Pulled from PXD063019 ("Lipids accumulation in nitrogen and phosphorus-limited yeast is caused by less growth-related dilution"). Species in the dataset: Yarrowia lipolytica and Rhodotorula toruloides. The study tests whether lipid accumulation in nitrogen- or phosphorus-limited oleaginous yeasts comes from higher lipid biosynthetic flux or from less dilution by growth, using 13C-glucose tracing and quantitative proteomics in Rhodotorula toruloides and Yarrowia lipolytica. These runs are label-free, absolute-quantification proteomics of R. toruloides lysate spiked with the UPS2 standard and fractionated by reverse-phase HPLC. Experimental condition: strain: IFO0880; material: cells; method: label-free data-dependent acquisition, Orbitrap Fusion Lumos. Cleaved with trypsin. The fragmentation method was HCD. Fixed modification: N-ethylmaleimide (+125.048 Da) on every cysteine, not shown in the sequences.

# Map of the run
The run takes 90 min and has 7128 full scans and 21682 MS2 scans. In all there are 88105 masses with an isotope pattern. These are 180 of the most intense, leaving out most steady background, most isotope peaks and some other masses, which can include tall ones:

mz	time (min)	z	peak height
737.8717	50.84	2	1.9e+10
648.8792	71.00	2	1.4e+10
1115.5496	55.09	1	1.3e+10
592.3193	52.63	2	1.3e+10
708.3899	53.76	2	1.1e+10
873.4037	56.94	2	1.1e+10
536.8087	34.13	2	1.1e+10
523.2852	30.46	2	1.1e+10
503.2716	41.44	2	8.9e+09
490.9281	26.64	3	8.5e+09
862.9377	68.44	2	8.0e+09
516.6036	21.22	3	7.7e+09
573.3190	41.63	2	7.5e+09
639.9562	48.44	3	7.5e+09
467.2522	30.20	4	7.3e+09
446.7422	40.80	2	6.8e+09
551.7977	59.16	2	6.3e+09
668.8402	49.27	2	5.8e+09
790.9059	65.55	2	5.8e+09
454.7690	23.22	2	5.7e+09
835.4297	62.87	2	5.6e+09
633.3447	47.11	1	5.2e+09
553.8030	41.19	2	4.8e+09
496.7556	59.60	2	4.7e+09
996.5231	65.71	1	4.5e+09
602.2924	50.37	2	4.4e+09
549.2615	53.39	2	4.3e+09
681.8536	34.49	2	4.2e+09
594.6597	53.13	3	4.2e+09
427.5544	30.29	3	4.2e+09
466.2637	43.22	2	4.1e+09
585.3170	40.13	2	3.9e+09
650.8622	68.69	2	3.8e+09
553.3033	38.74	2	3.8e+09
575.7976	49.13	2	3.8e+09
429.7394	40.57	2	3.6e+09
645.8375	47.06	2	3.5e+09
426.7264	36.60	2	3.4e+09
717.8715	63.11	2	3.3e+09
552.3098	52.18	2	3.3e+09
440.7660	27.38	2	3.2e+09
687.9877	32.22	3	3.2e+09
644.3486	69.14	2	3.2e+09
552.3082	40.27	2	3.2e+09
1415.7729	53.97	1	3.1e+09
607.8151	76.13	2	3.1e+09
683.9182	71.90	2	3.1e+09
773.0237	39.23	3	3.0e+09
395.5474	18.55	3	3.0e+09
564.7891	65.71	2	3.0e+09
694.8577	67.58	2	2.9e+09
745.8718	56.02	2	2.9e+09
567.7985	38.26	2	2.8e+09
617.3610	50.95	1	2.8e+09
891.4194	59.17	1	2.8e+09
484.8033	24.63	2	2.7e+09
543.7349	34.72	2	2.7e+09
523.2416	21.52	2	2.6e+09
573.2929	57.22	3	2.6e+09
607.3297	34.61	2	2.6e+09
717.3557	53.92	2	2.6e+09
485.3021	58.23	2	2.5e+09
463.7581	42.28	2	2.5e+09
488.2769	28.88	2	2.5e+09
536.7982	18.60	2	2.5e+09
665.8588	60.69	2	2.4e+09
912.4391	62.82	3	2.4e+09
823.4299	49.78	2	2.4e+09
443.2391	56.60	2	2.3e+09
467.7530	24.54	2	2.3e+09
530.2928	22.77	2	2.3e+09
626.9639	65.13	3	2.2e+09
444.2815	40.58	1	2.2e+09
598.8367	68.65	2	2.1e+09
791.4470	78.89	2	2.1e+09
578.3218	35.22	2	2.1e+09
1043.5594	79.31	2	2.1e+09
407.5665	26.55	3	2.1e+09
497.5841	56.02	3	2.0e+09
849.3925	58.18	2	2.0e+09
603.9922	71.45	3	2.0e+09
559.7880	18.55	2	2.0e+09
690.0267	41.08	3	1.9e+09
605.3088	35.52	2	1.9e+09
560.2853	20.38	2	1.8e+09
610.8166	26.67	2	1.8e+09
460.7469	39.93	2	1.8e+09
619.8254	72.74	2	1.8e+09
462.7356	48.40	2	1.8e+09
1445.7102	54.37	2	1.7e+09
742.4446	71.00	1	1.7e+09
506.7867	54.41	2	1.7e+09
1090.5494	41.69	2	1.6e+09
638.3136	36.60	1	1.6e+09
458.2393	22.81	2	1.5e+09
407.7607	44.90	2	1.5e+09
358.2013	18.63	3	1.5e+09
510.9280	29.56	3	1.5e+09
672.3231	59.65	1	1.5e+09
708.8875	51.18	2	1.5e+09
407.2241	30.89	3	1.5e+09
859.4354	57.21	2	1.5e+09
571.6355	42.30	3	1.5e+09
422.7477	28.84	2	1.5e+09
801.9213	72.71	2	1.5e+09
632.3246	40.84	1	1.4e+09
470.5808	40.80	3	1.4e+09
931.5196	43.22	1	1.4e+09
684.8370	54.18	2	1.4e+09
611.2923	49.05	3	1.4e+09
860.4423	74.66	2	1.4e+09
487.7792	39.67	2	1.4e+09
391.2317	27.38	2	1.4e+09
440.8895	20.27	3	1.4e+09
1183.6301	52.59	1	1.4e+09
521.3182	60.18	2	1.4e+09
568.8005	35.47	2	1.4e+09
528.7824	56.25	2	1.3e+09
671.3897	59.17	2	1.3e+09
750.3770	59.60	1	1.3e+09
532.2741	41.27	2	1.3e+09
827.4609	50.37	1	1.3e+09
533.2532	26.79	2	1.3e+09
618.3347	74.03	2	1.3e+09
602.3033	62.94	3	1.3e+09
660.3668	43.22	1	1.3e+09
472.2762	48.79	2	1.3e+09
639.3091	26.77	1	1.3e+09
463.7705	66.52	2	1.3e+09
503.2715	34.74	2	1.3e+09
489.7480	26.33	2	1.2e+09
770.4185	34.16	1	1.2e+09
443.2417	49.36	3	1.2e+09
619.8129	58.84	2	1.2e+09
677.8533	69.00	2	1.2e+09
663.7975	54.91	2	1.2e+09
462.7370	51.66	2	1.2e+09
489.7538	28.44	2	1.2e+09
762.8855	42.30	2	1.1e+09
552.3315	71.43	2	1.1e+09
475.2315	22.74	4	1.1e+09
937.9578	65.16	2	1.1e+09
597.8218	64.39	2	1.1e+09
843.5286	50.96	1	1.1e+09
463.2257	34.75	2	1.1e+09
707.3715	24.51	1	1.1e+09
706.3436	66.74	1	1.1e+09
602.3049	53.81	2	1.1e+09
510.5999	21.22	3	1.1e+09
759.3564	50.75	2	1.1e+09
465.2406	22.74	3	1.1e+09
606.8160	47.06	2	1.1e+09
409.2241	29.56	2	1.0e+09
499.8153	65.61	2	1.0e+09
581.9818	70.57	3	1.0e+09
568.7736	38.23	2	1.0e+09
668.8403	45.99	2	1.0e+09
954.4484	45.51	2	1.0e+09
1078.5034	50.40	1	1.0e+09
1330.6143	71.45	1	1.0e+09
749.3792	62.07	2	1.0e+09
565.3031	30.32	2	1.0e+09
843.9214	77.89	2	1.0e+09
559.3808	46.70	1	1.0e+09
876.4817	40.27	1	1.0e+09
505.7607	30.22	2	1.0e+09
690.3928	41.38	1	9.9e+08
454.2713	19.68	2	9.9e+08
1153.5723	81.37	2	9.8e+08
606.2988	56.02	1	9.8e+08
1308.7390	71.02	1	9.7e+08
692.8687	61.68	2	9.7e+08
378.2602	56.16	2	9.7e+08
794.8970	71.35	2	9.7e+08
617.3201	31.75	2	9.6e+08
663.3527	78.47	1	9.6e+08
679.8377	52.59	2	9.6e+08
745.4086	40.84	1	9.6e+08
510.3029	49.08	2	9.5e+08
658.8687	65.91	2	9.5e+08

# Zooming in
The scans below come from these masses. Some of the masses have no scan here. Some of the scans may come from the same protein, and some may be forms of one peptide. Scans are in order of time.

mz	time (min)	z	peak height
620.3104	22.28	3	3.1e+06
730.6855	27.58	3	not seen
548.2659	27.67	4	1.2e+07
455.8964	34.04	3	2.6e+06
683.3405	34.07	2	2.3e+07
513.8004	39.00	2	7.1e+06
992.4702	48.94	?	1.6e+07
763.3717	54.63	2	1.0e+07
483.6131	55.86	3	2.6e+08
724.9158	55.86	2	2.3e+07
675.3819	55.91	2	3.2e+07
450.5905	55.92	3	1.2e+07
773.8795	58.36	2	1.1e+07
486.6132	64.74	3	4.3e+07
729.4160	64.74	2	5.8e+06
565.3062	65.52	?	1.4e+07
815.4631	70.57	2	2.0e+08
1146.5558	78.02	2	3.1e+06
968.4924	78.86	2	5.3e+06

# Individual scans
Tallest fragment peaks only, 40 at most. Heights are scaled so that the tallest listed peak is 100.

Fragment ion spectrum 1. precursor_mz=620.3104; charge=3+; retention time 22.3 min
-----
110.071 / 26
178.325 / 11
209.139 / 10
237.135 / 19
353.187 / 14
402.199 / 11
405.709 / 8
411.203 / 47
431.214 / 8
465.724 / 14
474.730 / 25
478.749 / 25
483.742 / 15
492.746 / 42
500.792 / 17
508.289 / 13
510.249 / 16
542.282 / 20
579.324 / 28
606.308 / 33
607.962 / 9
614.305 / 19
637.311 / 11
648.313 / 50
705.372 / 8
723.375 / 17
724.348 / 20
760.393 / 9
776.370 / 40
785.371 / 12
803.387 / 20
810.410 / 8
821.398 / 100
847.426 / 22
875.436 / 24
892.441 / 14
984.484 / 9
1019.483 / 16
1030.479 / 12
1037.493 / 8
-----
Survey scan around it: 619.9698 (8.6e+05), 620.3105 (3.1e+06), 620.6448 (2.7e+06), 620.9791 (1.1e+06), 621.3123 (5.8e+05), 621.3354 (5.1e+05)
Assigned peaks: 110.07 -> immonium H | 483.74 -> b9-H2O++ | 492.75 -> b9++ | 542.28 -> b10++ | 606.31 -> b11++ | 648.31 -> y6 | 760.39 -> b7 | 776.37 -> y7 | 847.43 -> b8 | 875.44 -> y8 | 984.48 -> b9
Possible sequences: {"RSSLTSQSHVQPMSSAR": "90%"}

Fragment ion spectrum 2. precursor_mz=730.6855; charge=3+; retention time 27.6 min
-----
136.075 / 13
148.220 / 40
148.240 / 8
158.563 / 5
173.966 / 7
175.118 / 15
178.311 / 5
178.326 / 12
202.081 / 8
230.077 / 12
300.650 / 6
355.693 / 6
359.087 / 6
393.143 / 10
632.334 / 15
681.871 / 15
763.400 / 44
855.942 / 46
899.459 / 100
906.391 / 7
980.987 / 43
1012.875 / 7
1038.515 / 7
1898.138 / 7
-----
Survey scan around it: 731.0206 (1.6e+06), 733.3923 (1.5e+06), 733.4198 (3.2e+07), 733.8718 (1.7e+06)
Assigned peaks: 136.08 -> immonium Y | 175.12 -> y1 | 202.08 -> a2 | 230.08 -> b2 | 393.14 -> b3 | 632.33 -> y11++ | 681.87 -> y12++ | 763.40 -> y13++ | 855.94 -> y15++ | 899.46 -> y16++ | 980.99 -> y17++ | 1038.52 -> y18++
Possible sequences: {"NDYSGQYVQTGGRPQNHLR": "90%"}

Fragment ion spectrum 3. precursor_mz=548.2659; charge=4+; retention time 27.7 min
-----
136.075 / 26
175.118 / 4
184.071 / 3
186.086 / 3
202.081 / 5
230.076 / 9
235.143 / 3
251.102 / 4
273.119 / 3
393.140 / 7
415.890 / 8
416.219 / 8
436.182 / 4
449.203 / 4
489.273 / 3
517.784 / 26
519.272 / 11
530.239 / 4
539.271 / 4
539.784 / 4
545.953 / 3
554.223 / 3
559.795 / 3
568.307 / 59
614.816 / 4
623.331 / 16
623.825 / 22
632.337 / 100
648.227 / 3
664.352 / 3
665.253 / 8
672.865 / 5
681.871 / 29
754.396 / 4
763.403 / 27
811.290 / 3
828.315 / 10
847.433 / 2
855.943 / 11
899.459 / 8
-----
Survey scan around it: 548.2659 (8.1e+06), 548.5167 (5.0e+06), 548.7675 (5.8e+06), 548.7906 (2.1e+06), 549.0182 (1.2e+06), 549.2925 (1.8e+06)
The same neutral mass as scan 2, in a different charge state and at about the same time. Recurring here: that scan's b2, b3, y1, y11++, y12++, y13++, y15++ and y16++.
Assigned peaks: 136.08 -> immonium Y | 175.12 -> y1 | 186.09 -> int GQ | 202.08 -> a2 | 230.08 -> b2 | 251.10 -> int YS | 273.12 -> int SGQ | 393.14 -> b3 | 436.18 -> int YSGQ | 489.27 -> y8++ | 517.78 -> y9++ | 559.80 -> y10-NH3++ | 568.31 -> y10++ | 623.33 -> y11-H2O++ | 623.83 -> y11-NH3++ | 632.34 -> y11++ | 648.23 -> b6-NH3 | 665.25 -> b6 | 672.87 -> y12-H2O++ | 681.87 -> y12++ | 754.40 -> y13-H2O++ | 763.40 -> y13++ | 811.29 -> b7-NH3 | 828.32 -> b7 | 847.43 -> y15-NH3++ | 855.94 -> y15++ | 899.46 -> y16++
Possible sequences: {"NDYSGQYVQTGGRPQNHLR": "99%"}

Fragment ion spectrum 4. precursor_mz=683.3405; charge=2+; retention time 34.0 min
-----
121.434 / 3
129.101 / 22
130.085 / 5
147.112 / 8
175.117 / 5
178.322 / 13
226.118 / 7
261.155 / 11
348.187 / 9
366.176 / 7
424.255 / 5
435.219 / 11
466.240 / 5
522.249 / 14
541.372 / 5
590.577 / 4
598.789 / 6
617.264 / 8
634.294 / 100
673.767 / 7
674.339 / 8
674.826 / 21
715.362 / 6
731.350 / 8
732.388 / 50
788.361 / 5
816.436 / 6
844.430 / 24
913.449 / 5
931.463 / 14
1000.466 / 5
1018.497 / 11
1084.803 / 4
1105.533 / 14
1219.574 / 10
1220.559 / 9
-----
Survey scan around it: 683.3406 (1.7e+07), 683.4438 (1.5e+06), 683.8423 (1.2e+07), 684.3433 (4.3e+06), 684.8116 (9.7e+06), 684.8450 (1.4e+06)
Assigned peaks: 129.10 -> y1-H2O | 130.09 -> y1-NH3 | 147.11 -> y1 | 261.16 -> y2 | 348.19 -> y3 | 366.18 -> b6++ | 435.22 -> y4 | 466.24 -> b8++ | 522.25 -> y5 | 617.26 -> b5-NH3 | 634.29 -> b5 | 674.34 -> p-H2O++ | 674.83 -> p-NH3++ | 715.36 -> y7-NH3 | 731.35 -> b6 | 732.39 -> y7 | 816.44 -> a7 | 844.43 -> b7 | 913.45 -> b8-H2O | 931.46 -> b8 | 1018.50 -> b9 | 1105.53 -> b10 | 1219.57 -> b11
Possible sequences: {"RQSFDPLSSSNK": "99%"}

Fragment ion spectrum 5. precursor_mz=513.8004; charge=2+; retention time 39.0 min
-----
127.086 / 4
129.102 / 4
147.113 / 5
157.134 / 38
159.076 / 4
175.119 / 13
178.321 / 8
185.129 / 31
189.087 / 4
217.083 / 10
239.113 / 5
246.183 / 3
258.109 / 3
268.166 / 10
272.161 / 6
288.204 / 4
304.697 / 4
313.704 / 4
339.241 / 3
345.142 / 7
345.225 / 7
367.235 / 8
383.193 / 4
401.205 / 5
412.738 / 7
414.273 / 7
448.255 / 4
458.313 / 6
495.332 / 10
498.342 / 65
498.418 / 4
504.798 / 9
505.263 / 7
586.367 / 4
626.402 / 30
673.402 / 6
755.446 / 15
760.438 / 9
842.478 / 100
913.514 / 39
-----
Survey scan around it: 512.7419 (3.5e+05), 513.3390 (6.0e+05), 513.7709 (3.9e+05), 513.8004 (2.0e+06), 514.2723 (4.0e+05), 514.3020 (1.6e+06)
Assigned peaks: 157.13 -> a2 | 159.08 -> int AS | 175.12 -> y1 | 185.13 -> b2 | 189.09 -> int SE-CO | 217.08 -> int SE | 258.11 -> int EQ | 272.16 -> b3 | 288.20 -> y2 | 313.70 -> y5++ | 345.14 -> int SEQ | 383.19 -> b4-H2O | 401.21 -> b4 | 412.74 -> y7-H2O++ | 448.26 -> y8-H2O++ | 498.34 -> y4 | 504.80 -> p-H2O++ | 626.40 -> y5 | 755.45 -> y6 | 842.48 -> y7 | 913.51 -> y8
Possible sequences: {"LASEQPILR": "99%"}

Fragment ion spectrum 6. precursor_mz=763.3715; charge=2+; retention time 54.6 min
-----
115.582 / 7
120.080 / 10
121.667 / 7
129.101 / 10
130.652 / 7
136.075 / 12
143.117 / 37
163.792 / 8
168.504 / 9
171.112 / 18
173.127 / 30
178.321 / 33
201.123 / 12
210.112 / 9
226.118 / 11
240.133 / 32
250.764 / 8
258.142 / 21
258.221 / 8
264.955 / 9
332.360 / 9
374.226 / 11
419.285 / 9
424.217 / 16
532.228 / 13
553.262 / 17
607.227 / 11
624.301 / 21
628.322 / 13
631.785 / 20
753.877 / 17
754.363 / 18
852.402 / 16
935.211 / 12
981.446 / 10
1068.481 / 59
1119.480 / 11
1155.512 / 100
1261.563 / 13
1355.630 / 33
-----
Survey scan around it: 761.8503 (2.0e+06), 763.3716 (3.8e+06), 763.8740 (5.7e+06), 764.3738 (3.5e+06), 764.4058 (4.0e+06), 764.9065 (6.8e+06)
Assigned peaks: 129.10 -> y1-H2O | 136.08 -> immonium Y | 143.12 -> a2 | 171.11 -> b2 | 173.13 -> int IS-CO | 201.12 -> int IS | 240.13 -> b3-H2O | 258.14 -> b3 | 424.22 -> y3 | 553.26 -> y4 | 624.30 -> y5 | 754.36 -> p-H2O++ | 852.40 -> y7 | 981.45 -> y8 | 1068.48 -> y9 | 1155.51 -> y10 | 1355.63 -> y12
Possible sequences: {"GISLSSEDLAEYNK": "99%"}

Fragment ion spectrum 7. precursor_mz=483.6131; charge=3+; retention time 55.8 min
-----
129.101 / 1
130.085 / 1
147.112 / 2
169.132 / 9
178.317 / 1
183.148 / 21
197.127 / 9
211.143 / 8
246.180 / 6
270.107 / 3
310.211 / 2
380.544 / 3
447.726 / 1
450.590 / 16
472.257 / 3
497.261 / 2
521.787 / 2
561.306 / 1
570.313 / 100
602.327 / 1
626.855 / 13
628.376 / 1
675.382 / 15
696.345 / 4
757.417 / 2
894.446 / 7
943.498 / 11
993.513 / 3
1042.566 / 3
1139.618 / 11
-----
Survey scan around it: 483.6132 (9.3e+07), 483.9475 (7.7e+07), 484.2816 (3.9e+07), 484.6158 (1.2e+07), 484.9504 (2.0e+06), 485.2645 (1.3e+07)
Assigned peaks: 129.10 -> y1-H2O | 130.09 -> y1-NH3 | 147.11 -> y1 | 169.13 -> a2 | 183.15 -> int PI-CO | 197.13 -> b2 | 211.14 -> int PI | 246.18 -> y2 | 310.21 -> b3 | 380.54 -> y9+++ | 450.59 -> y11+++ | 472.26 -> y7++ | 521.79 -> y8++ | 561.31 -> y9-H2O++ | 570.31 -> y9++ | 602.33 -> b10++ | 626.86 -> y10++ | 628.38 -> y5 | 675.38 -> y11++ | 757.42 -> y6 | 943.50 -> y7 | 1042.57 -> y8 | 1139.62 -> y9
Possible sequences: {"VPIPVWERPEVK": "99%"}

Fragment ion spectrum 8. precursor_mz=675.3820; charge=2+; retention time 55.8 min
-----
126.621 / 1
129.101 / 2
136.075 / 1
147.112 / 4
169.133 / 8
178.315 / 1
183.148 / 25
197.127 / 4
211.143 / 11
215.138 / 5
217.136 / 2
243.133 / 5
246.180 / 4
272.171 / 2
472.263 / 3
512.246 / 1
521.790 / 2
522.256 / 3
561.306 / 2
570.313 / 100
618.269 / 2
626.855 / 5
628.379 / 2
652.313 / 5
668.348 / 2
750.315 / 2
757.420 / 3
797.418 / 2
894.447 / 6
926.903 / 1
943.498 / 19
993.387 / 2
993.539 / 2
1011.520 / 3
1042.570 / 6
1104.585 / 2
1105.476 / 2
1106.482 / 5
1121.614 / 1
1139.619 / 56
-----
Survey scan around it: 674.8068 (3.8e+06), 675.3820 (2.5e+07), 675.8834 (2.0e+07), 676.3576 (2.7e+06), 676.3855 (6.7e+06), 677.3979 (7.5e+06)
Against scan 7, the neutral mass is about 99.07 Da lighter. Shared peaks include scan 7's y5, y6, y7, y8, y8++, y9, y9++ and y10++. Shifted by that mass: that scan's b3 to 211.14 (b2 here).
Assigned peaks: 129.10 -> y1-H2O | 147.11 -> y1 | 169.13 -> int PV-CO | 183.15 -> a2 | 197.13 -> int PV | 211.14 -> b2 | 246.18 -> y2 | 512.25 -> int PVWE | 521.79 -> y8++ | 561.31 -> y9-H2O++ | 570.31 -> y9++ | 626.86 -> y10++ | 628.38 -> y5 | 668.35 -> int PVWER | 757.42 -> y6 | 943.50 -> y7 | 1042.57 -> y8 | 1104.59 -> b9 | 1121.61 -> y9-H2O | 1139.62 -> y9
Possible sequences: {"PIPVWERPEVK": "99%"}

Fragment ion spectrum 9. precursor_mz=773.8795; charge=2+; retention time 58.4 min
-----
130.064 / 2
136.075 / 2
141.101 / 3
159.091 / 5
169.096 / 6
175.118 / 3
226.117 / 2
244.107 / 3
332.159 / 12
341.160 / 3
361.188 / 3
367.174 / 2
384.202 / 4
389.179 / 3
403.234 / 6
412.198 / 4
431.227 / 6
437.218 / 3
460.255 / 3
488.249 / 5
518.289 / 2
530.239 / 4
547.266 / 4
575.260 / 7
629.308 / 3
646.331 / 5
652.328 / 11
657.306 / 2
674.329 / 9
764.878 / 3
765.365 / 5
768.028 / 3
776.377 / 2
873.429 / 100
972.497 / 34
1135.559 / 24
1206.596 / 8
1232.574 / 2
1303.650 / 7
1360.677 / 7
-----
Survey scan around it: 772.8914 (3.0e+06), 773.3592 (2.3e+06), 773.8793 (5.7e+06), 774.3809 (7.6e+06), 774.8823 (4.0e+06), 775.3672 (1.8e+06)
Assigned peaks: 136.08 -> immonium Y | 141.10 -> int PA-CO | 159.09 -> immonium W | 169.10 -> int PA | 175.12 -> y1 | 226.12 -> int GPA | 244.11 -> b2 | 332.16 -> int PAY | 341.16 -> b3 | 384.20 -> a4 | 389.18 -> int GPAY | 412.20 -> b4 | 431.23 -> int PAYV | 437.22 -> y7++ | 518.29 -> y4 | 547.27 -> a5 | 575.26 -> b5 | 646.33 -> a6 | 652.33 -> y11++ | 674.33 -> b6 | 764.88 -> p-H2O++ | 765.37 -> p-NH3++ | 776.38 -> y6 | 873.43 -> y7 | 972.50 -> y8 | 1135.56 -> y9 | 1206.60 -> y10 | 1303.65 -> y11 | 1360.68 -> y12
Possible sequences: {"WGPAYVPEEETIR": "99%"}

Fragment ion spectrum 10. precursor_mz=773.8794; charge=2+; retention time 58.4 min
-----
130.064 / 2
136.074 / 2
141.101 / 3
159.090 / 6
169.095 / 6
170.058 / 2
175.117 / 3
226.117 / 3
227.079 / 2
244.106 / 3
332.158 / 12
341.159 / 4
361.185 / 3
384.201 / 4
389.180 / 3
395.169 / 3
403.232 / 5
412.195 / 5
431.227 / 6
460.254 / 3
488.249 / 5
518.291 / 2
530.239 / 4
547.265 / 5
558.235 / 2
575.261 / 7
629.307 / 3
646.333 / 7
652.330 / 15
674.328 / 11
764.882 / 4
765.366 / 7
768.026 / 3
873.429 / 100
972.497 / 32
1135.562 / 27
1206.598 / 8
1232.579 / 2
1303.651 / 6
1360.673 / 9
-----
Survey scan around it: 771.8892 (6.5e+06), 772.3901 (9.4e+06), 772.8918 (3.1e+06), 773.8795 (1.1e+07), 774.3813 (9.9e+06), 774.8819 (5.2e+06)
The same precursor as scan 9 and at about the same time. The peaks in common include that scan's y4, y7, y8, y9, y10, y11, y11++ and y12.
Assigned peaks: 136.07 -> immonium Y | 141.10 -> int PA-CO | 159.09 -> immonium W | 169.10 -> int PA | 175.12 -> y1 | 226.12 -> int GPA | 244.11 -> b2 | 332.16 -> int PAY | 341.16 -> b3 | 384.20 -> a4 | 389.18 -> int GPAY | 412.20 -> b4 | 431.23 -> int PAYV | 518.29 -> y4 | 547.27 -> a5 | 575.26 -> b5 | 646.33 -> a6 | 652.33 -> y11++ | 674.33 -> b6 | 765.37 -> p-NH3++ | 873.43 -> y7 | 972.50 -> y8 | 1135.56 -> y9 | 1206.60 -> y10 | 1303.65 -> y11 | 1360.67 -> y12
Possible sequences: {"WGPAYVPEEETIR": "99%"}

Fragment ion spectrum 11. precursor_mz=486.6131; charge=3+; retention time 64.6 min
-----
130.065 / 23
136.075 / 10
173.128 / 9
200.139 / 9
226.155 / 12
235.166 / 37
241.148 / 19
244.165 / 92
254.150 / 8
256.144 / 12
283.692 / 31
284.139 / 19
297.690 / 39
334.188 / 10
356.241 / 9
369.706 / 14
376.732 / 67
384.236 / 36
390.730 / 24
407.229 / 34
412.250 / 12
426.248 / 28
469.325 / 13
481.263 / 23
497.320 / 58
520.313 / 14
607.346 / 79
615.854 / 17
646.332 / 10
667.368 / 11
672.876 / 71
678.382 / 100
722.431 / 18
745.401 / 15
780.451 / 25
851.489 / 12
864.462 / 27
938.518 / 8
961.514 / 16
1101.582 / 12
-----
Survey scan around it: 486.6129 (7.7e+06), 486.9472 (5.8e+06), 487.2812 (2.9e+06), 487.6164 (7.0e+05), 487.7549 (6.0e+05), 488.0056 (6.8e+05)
Assigned peaks: 136.08 -> immonium Y | 200.14 -> a2 | 226.16 -> y2-H2O | 244.17 -> y2 | 256.14 -> int PW-CO | 284.14 -> int PW | 297.69 -> b5++ | 356.24 -> a3 | 384.24 -> b3 | 390.73 -> b6++ | 407.23 -> y3 | 426.25 -> b7++ | 469.33 -> a4 | 481.26 -> y8++ | 497.32 -> b4 | 520.31 -> y4 | 607.35 -> y5 | 615.85 -> y10++ | 672.88 -> y11++ | 678.38 -> y6 | 780.45 -> b6 | 851.49 -> b7 | 864.46 -> y7 | 938.52 -> b8 | 961.51 -> y8
Possible sequences: {"LNRIPWASLYPK": "99%"}

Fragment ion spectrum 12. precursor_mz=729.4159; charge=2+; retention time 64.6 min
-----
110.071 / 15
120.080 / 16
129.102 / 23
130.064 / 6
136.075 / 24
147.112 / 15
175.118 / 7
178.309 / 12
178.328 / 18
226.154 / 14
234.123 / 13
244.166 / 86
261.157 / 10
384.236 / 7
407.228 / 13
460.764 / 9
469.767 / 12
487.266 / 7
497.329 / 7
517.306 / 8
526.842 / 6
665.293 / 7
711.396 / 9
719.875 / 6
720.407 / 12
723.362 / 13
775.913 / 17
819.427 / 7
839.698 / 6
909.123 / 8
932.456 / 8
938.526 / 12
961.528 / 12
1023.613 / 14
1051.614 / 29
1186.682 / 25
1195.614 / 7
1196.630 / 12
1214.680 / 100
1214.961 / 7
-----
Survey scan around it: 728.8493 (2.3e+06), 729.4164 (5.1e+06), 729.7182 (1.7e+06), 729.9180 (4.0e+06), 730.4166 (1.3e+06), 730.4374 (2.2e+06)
The same neutral mass as scan 11, in a different charge state and at about the same time. Shared peaks include scan 11's b3, b4, b8, y2, y3 and y8.
Assigned peaks: 129.10 -> y1-H2O | 136.08 -> immonium Y | 147.11 -> y1 | 226.15 -> y2-H2O | 244.17 -> y2 | 384.24 -> b3 | 407.23 -> y3 | 460.76 -> b8-H2O++ | 469.77 -> b8++ | 497.33 -> b4 | 517.31 -> b9-H2O++ | 720.41 -> p-H2O++ | 938.53 -> b8 | 961.53 -> y8 | 1023.61 -> a9 | 1051.61 -> b9 | 1186.68 -> a10 | 1214.68 -> b10
Possible sequences: {"LNRIPWASLYPK": "99%"}

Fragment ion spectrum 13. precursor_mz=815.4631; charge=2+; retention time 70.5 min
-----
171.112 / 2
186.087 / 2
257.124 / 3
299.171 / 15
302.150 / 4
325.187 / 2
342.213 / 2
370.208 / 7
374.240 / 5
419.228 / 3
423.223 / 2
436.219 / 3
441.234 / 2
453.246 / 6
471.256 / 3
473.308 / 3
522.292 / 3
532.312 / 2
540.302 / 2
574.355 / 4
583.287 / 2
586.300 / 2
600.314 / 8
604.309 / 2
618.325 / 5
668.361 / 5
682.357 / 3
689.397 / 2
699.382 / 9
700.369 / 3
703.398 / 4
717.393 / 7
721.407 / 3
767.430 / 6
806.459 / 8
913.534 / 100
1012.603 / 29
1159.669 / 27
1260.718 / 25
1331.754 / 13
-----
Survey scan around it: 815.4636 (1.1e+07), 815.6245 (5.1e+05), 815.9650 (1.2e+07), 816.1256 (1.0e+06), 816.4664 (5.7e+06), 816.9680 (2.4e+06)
Assigned peaks: 171.11 -> b2 | 186.09 -> int GQ | 257.12 -> int GQA | 299.17 -> b3 | 342.21 -> a4 | 370.21 -> b4 | 374.24 -> y3 | 419.23 -> int ATFV | 441.23 -> int PIET | 453.25 -> b5-H2O | 471.26 -> b5 | 473.31 -> y4 | 540.30 -> int PIETV | 574.36 -> y5 | 600.31 -> b6-H2O | 618.33 -> b6 | 668.36 -> int PIETVQ | 689.40 -> a7 | 699.38 -> b7-H2O | 700.37 -> b7-NH3 | 703.40 -> y6 | 717.39 -> b7 | 721.41 -> y13-H2O++ | 806.46 -> p-H2O++ | 913.53 -> y8 | 1012.60 -> y9 | 1159.67 -> y10 | 1260.72 -> y11 | 1331.75 -> y12
Possible sequences: {"LGQATFVPIETVQVK": "99%"}

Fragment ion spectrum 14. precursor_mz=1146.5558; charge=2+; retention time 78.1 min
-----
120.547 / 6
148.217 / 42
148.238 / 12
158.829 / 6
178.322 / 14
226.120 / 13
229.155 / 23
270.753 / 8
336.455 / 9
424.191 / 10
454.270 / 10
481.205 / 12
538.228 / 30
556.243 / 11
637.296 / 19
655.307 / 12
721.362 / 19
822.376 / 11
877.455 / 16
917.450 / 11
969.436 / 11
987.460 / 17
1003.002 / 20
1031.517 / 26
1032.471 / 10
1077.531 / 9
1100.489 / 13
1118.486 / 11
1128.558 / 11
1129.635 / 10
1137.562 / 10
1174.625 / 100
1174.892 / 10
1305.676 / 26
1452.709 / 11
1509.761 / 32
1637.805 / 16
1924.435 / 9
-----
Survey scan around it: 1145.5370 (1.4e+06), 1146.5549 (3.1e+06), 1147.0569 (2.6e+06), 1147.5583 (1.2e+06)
Assigned peaks: 226.12 -> int PQ | 229.16 -> y2 | 424.19 -> b5-H2O | 454.27 -> y4 | 481.21 -> b6-H2O | 538.23 -> b7-H2O | 556.24 -> b7 | 637.30 -> b8-H2O | 655.31 -> b8 | 822.38 -> b10-H2O | 877.46 -> y9 | 917.45 -> y19-NH3++ | 969.44 -> b11-H2O | 987.46 -> b11 | 1003.00 -> y21++ | 1031.52 -> y22++ | 1032.47 -> b22++ | 1100.49 -> b12-H2O | 1118.49 -> b12 | 1137.56 -> p-H2O++ | 1174.63 -> y12 | 1305.68 -> y13 | 1452.71 -> y14 | 1509.76 -> y15 | 1637.81 -> y16
Possible sequences: {"ETGPGGGVQGFMPSLGGTHAPQPL": "90%"}

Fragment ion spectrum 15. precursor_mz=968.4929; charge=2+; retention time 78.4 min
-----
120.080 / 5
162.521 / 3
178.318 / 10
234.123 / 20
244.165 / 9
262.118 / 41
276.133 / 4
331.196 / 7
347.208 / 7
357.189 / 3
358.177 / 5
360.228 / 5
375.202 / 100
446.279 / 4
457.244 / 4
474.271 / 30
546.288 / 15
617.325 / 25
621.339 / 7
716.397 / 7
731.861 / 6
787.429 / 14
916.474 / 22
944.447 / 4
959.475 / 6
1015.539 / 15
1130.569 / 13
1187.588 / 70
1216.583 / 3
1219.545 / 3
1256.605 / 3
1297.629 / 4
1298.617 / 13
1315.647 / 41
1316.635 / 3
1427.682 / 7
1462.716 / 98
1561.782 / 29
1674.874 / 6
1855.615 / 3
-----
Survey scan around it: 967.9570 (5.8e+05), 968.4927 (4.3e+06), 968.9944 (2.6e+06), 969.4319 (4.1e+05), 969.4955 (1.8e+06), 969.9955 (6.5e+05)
Assigned peaks: 120.08 -> immonium F | 234.12 -> a2 | 244.17 -> y2 | 262.12 -> b2 | 276.13 -> int FQ | 331.20 -> y3 | 347.21 -> a3 | 357.19 -> b3-H2O | 358.18 -> b3-NH3 | 360.23 -> int FLV | 375.20 -> b3 | 446.28 -> a4 | 457.24 -> b4-NH3 | 474.27 -> b4 | 546.29 -> y5 | 617.33 -> y6 | 621.34 -> b5 | 716.40 -> y7 | 731.86 -> y14++ | 787.43 -> y8 | 916.47 -> y9 | 1015.54 -> y10 | 1130.57 -> y11 | 1187.59 -> y12 | 1297.63 -> y13-H2O | 1298.62 -> y13-NH3 | 1315.65 -> y13 | 1462.72 -> y14 | 1561.78 -> y15 | 1674.87 -> y16
Possible sequences: {"NFLVFQGDVEAVASQSPK": "99%"}

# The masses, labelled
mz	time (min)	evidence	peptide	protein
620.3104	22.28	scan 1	RSSLTSQSHVQPMSSAR	RHTO0S26e01640g1_1 (A0A061BJ55)
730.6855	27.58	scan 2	NDYSGQYVQTGGRPQNHLR	RHTO0S01e02916g1_1 (A0A061AJV8)
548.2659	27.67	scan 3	NDYSGQYVQTGGRPQNHLR	RHTO0S01e02916g1_1 (A0A061AJV8)
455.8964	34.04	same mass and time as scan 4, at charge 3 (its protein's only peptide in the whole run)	RQSFDPLSSSNK	Pumilio homology domain family member 3 (A0A0K3CBF8) (rests on one peptide)
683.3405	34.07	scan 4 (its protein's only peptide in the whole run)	RQSFDPLSSSNK	Pumilio homology domain family member 3 (A0A0K3CBF8) (rests on one peptide)
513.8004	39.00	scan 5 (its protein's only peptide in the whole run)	LASEQPILR	orotate phosphoribosyltransferase (A0A0K3CPC3) (rests on one peptide)
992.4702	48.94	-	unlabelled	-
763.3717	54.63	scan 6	GISLSSEDLAEYNK	Structural maintenance of chromosomes protein (A0A0K3CPF8)
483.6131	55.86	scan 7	VPIPVWERPEVK	rRNA-processing protein (A0A061BIP1)
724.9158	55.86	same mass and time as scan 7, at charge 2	VPIPVWERPEVK	rRNA-processing protein (A0A061BIP1)
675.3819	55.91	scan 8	PIPVWERPEVK	rRNA-processing protein (A0A061BIP1)
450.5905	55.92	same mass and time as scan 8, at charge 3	PIPVWERPEVK	rRNA-processing protein (A0A061BIP1)
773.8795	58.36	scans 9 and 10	WGPAYVPEEETIR	RHTO0S01e02916g1_1 (A0A061AJV8)
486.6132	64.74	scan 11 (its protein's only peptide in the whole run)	LNRIPWASLYPK	cyclin-dependent kinase (A0A0K3CJ54) (rests on one peptide)
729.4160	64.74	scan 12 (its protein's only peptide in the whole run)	LNRIPWASLYPK	cyclin-dependent kinase (A0A0K3CJ54) (rests on one peptide)
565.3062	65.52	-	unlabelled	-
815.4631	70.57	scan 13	LGQATFVPIETVQVK	Structural maintenance of chromosomes protein (A0A0K3CPF8)
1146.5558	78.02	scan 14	ETGPGGGVQGFMPSLGGTHAPQPL	RHTO0S26e01640g1_1 (A0A061BJ55)
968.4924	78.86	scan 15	NFLVFQGDVEAVASQSPK	Structural maintenance of chromosomes protein (A0A0K3CPF8)

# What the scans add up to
- Scans 1 and 14: 2 peptides of RHTO0S26e01640g1_1 (RHTO0S_26e01640g, A0A061BJ55). These scans cover residues 366-382 and 454-477 of its 904 residues.
- Scans 2, 3, 9 and 10: 2 peptides of RHTO0S01e02916g1_1 (RHTO0S_01e02916g, A0A061AJV8). These scans cover residues 67-98 of its 708 residues.
- Scans 6, 13 and 15: 3 peptides of Structural maintenance of chromosomes protein (FGENESH: predicted gene_18.26, A0A0K3CPF8). These scans cover residues 175-192, 405-418 and 605-619 of its 1264 residues.
- Scans 7 and 8: 2 peptides of rRNA-processing protein (RHTO0S_24e01618g, A0A061BIP1). These scans cover residues 2-13 of its 143 residues.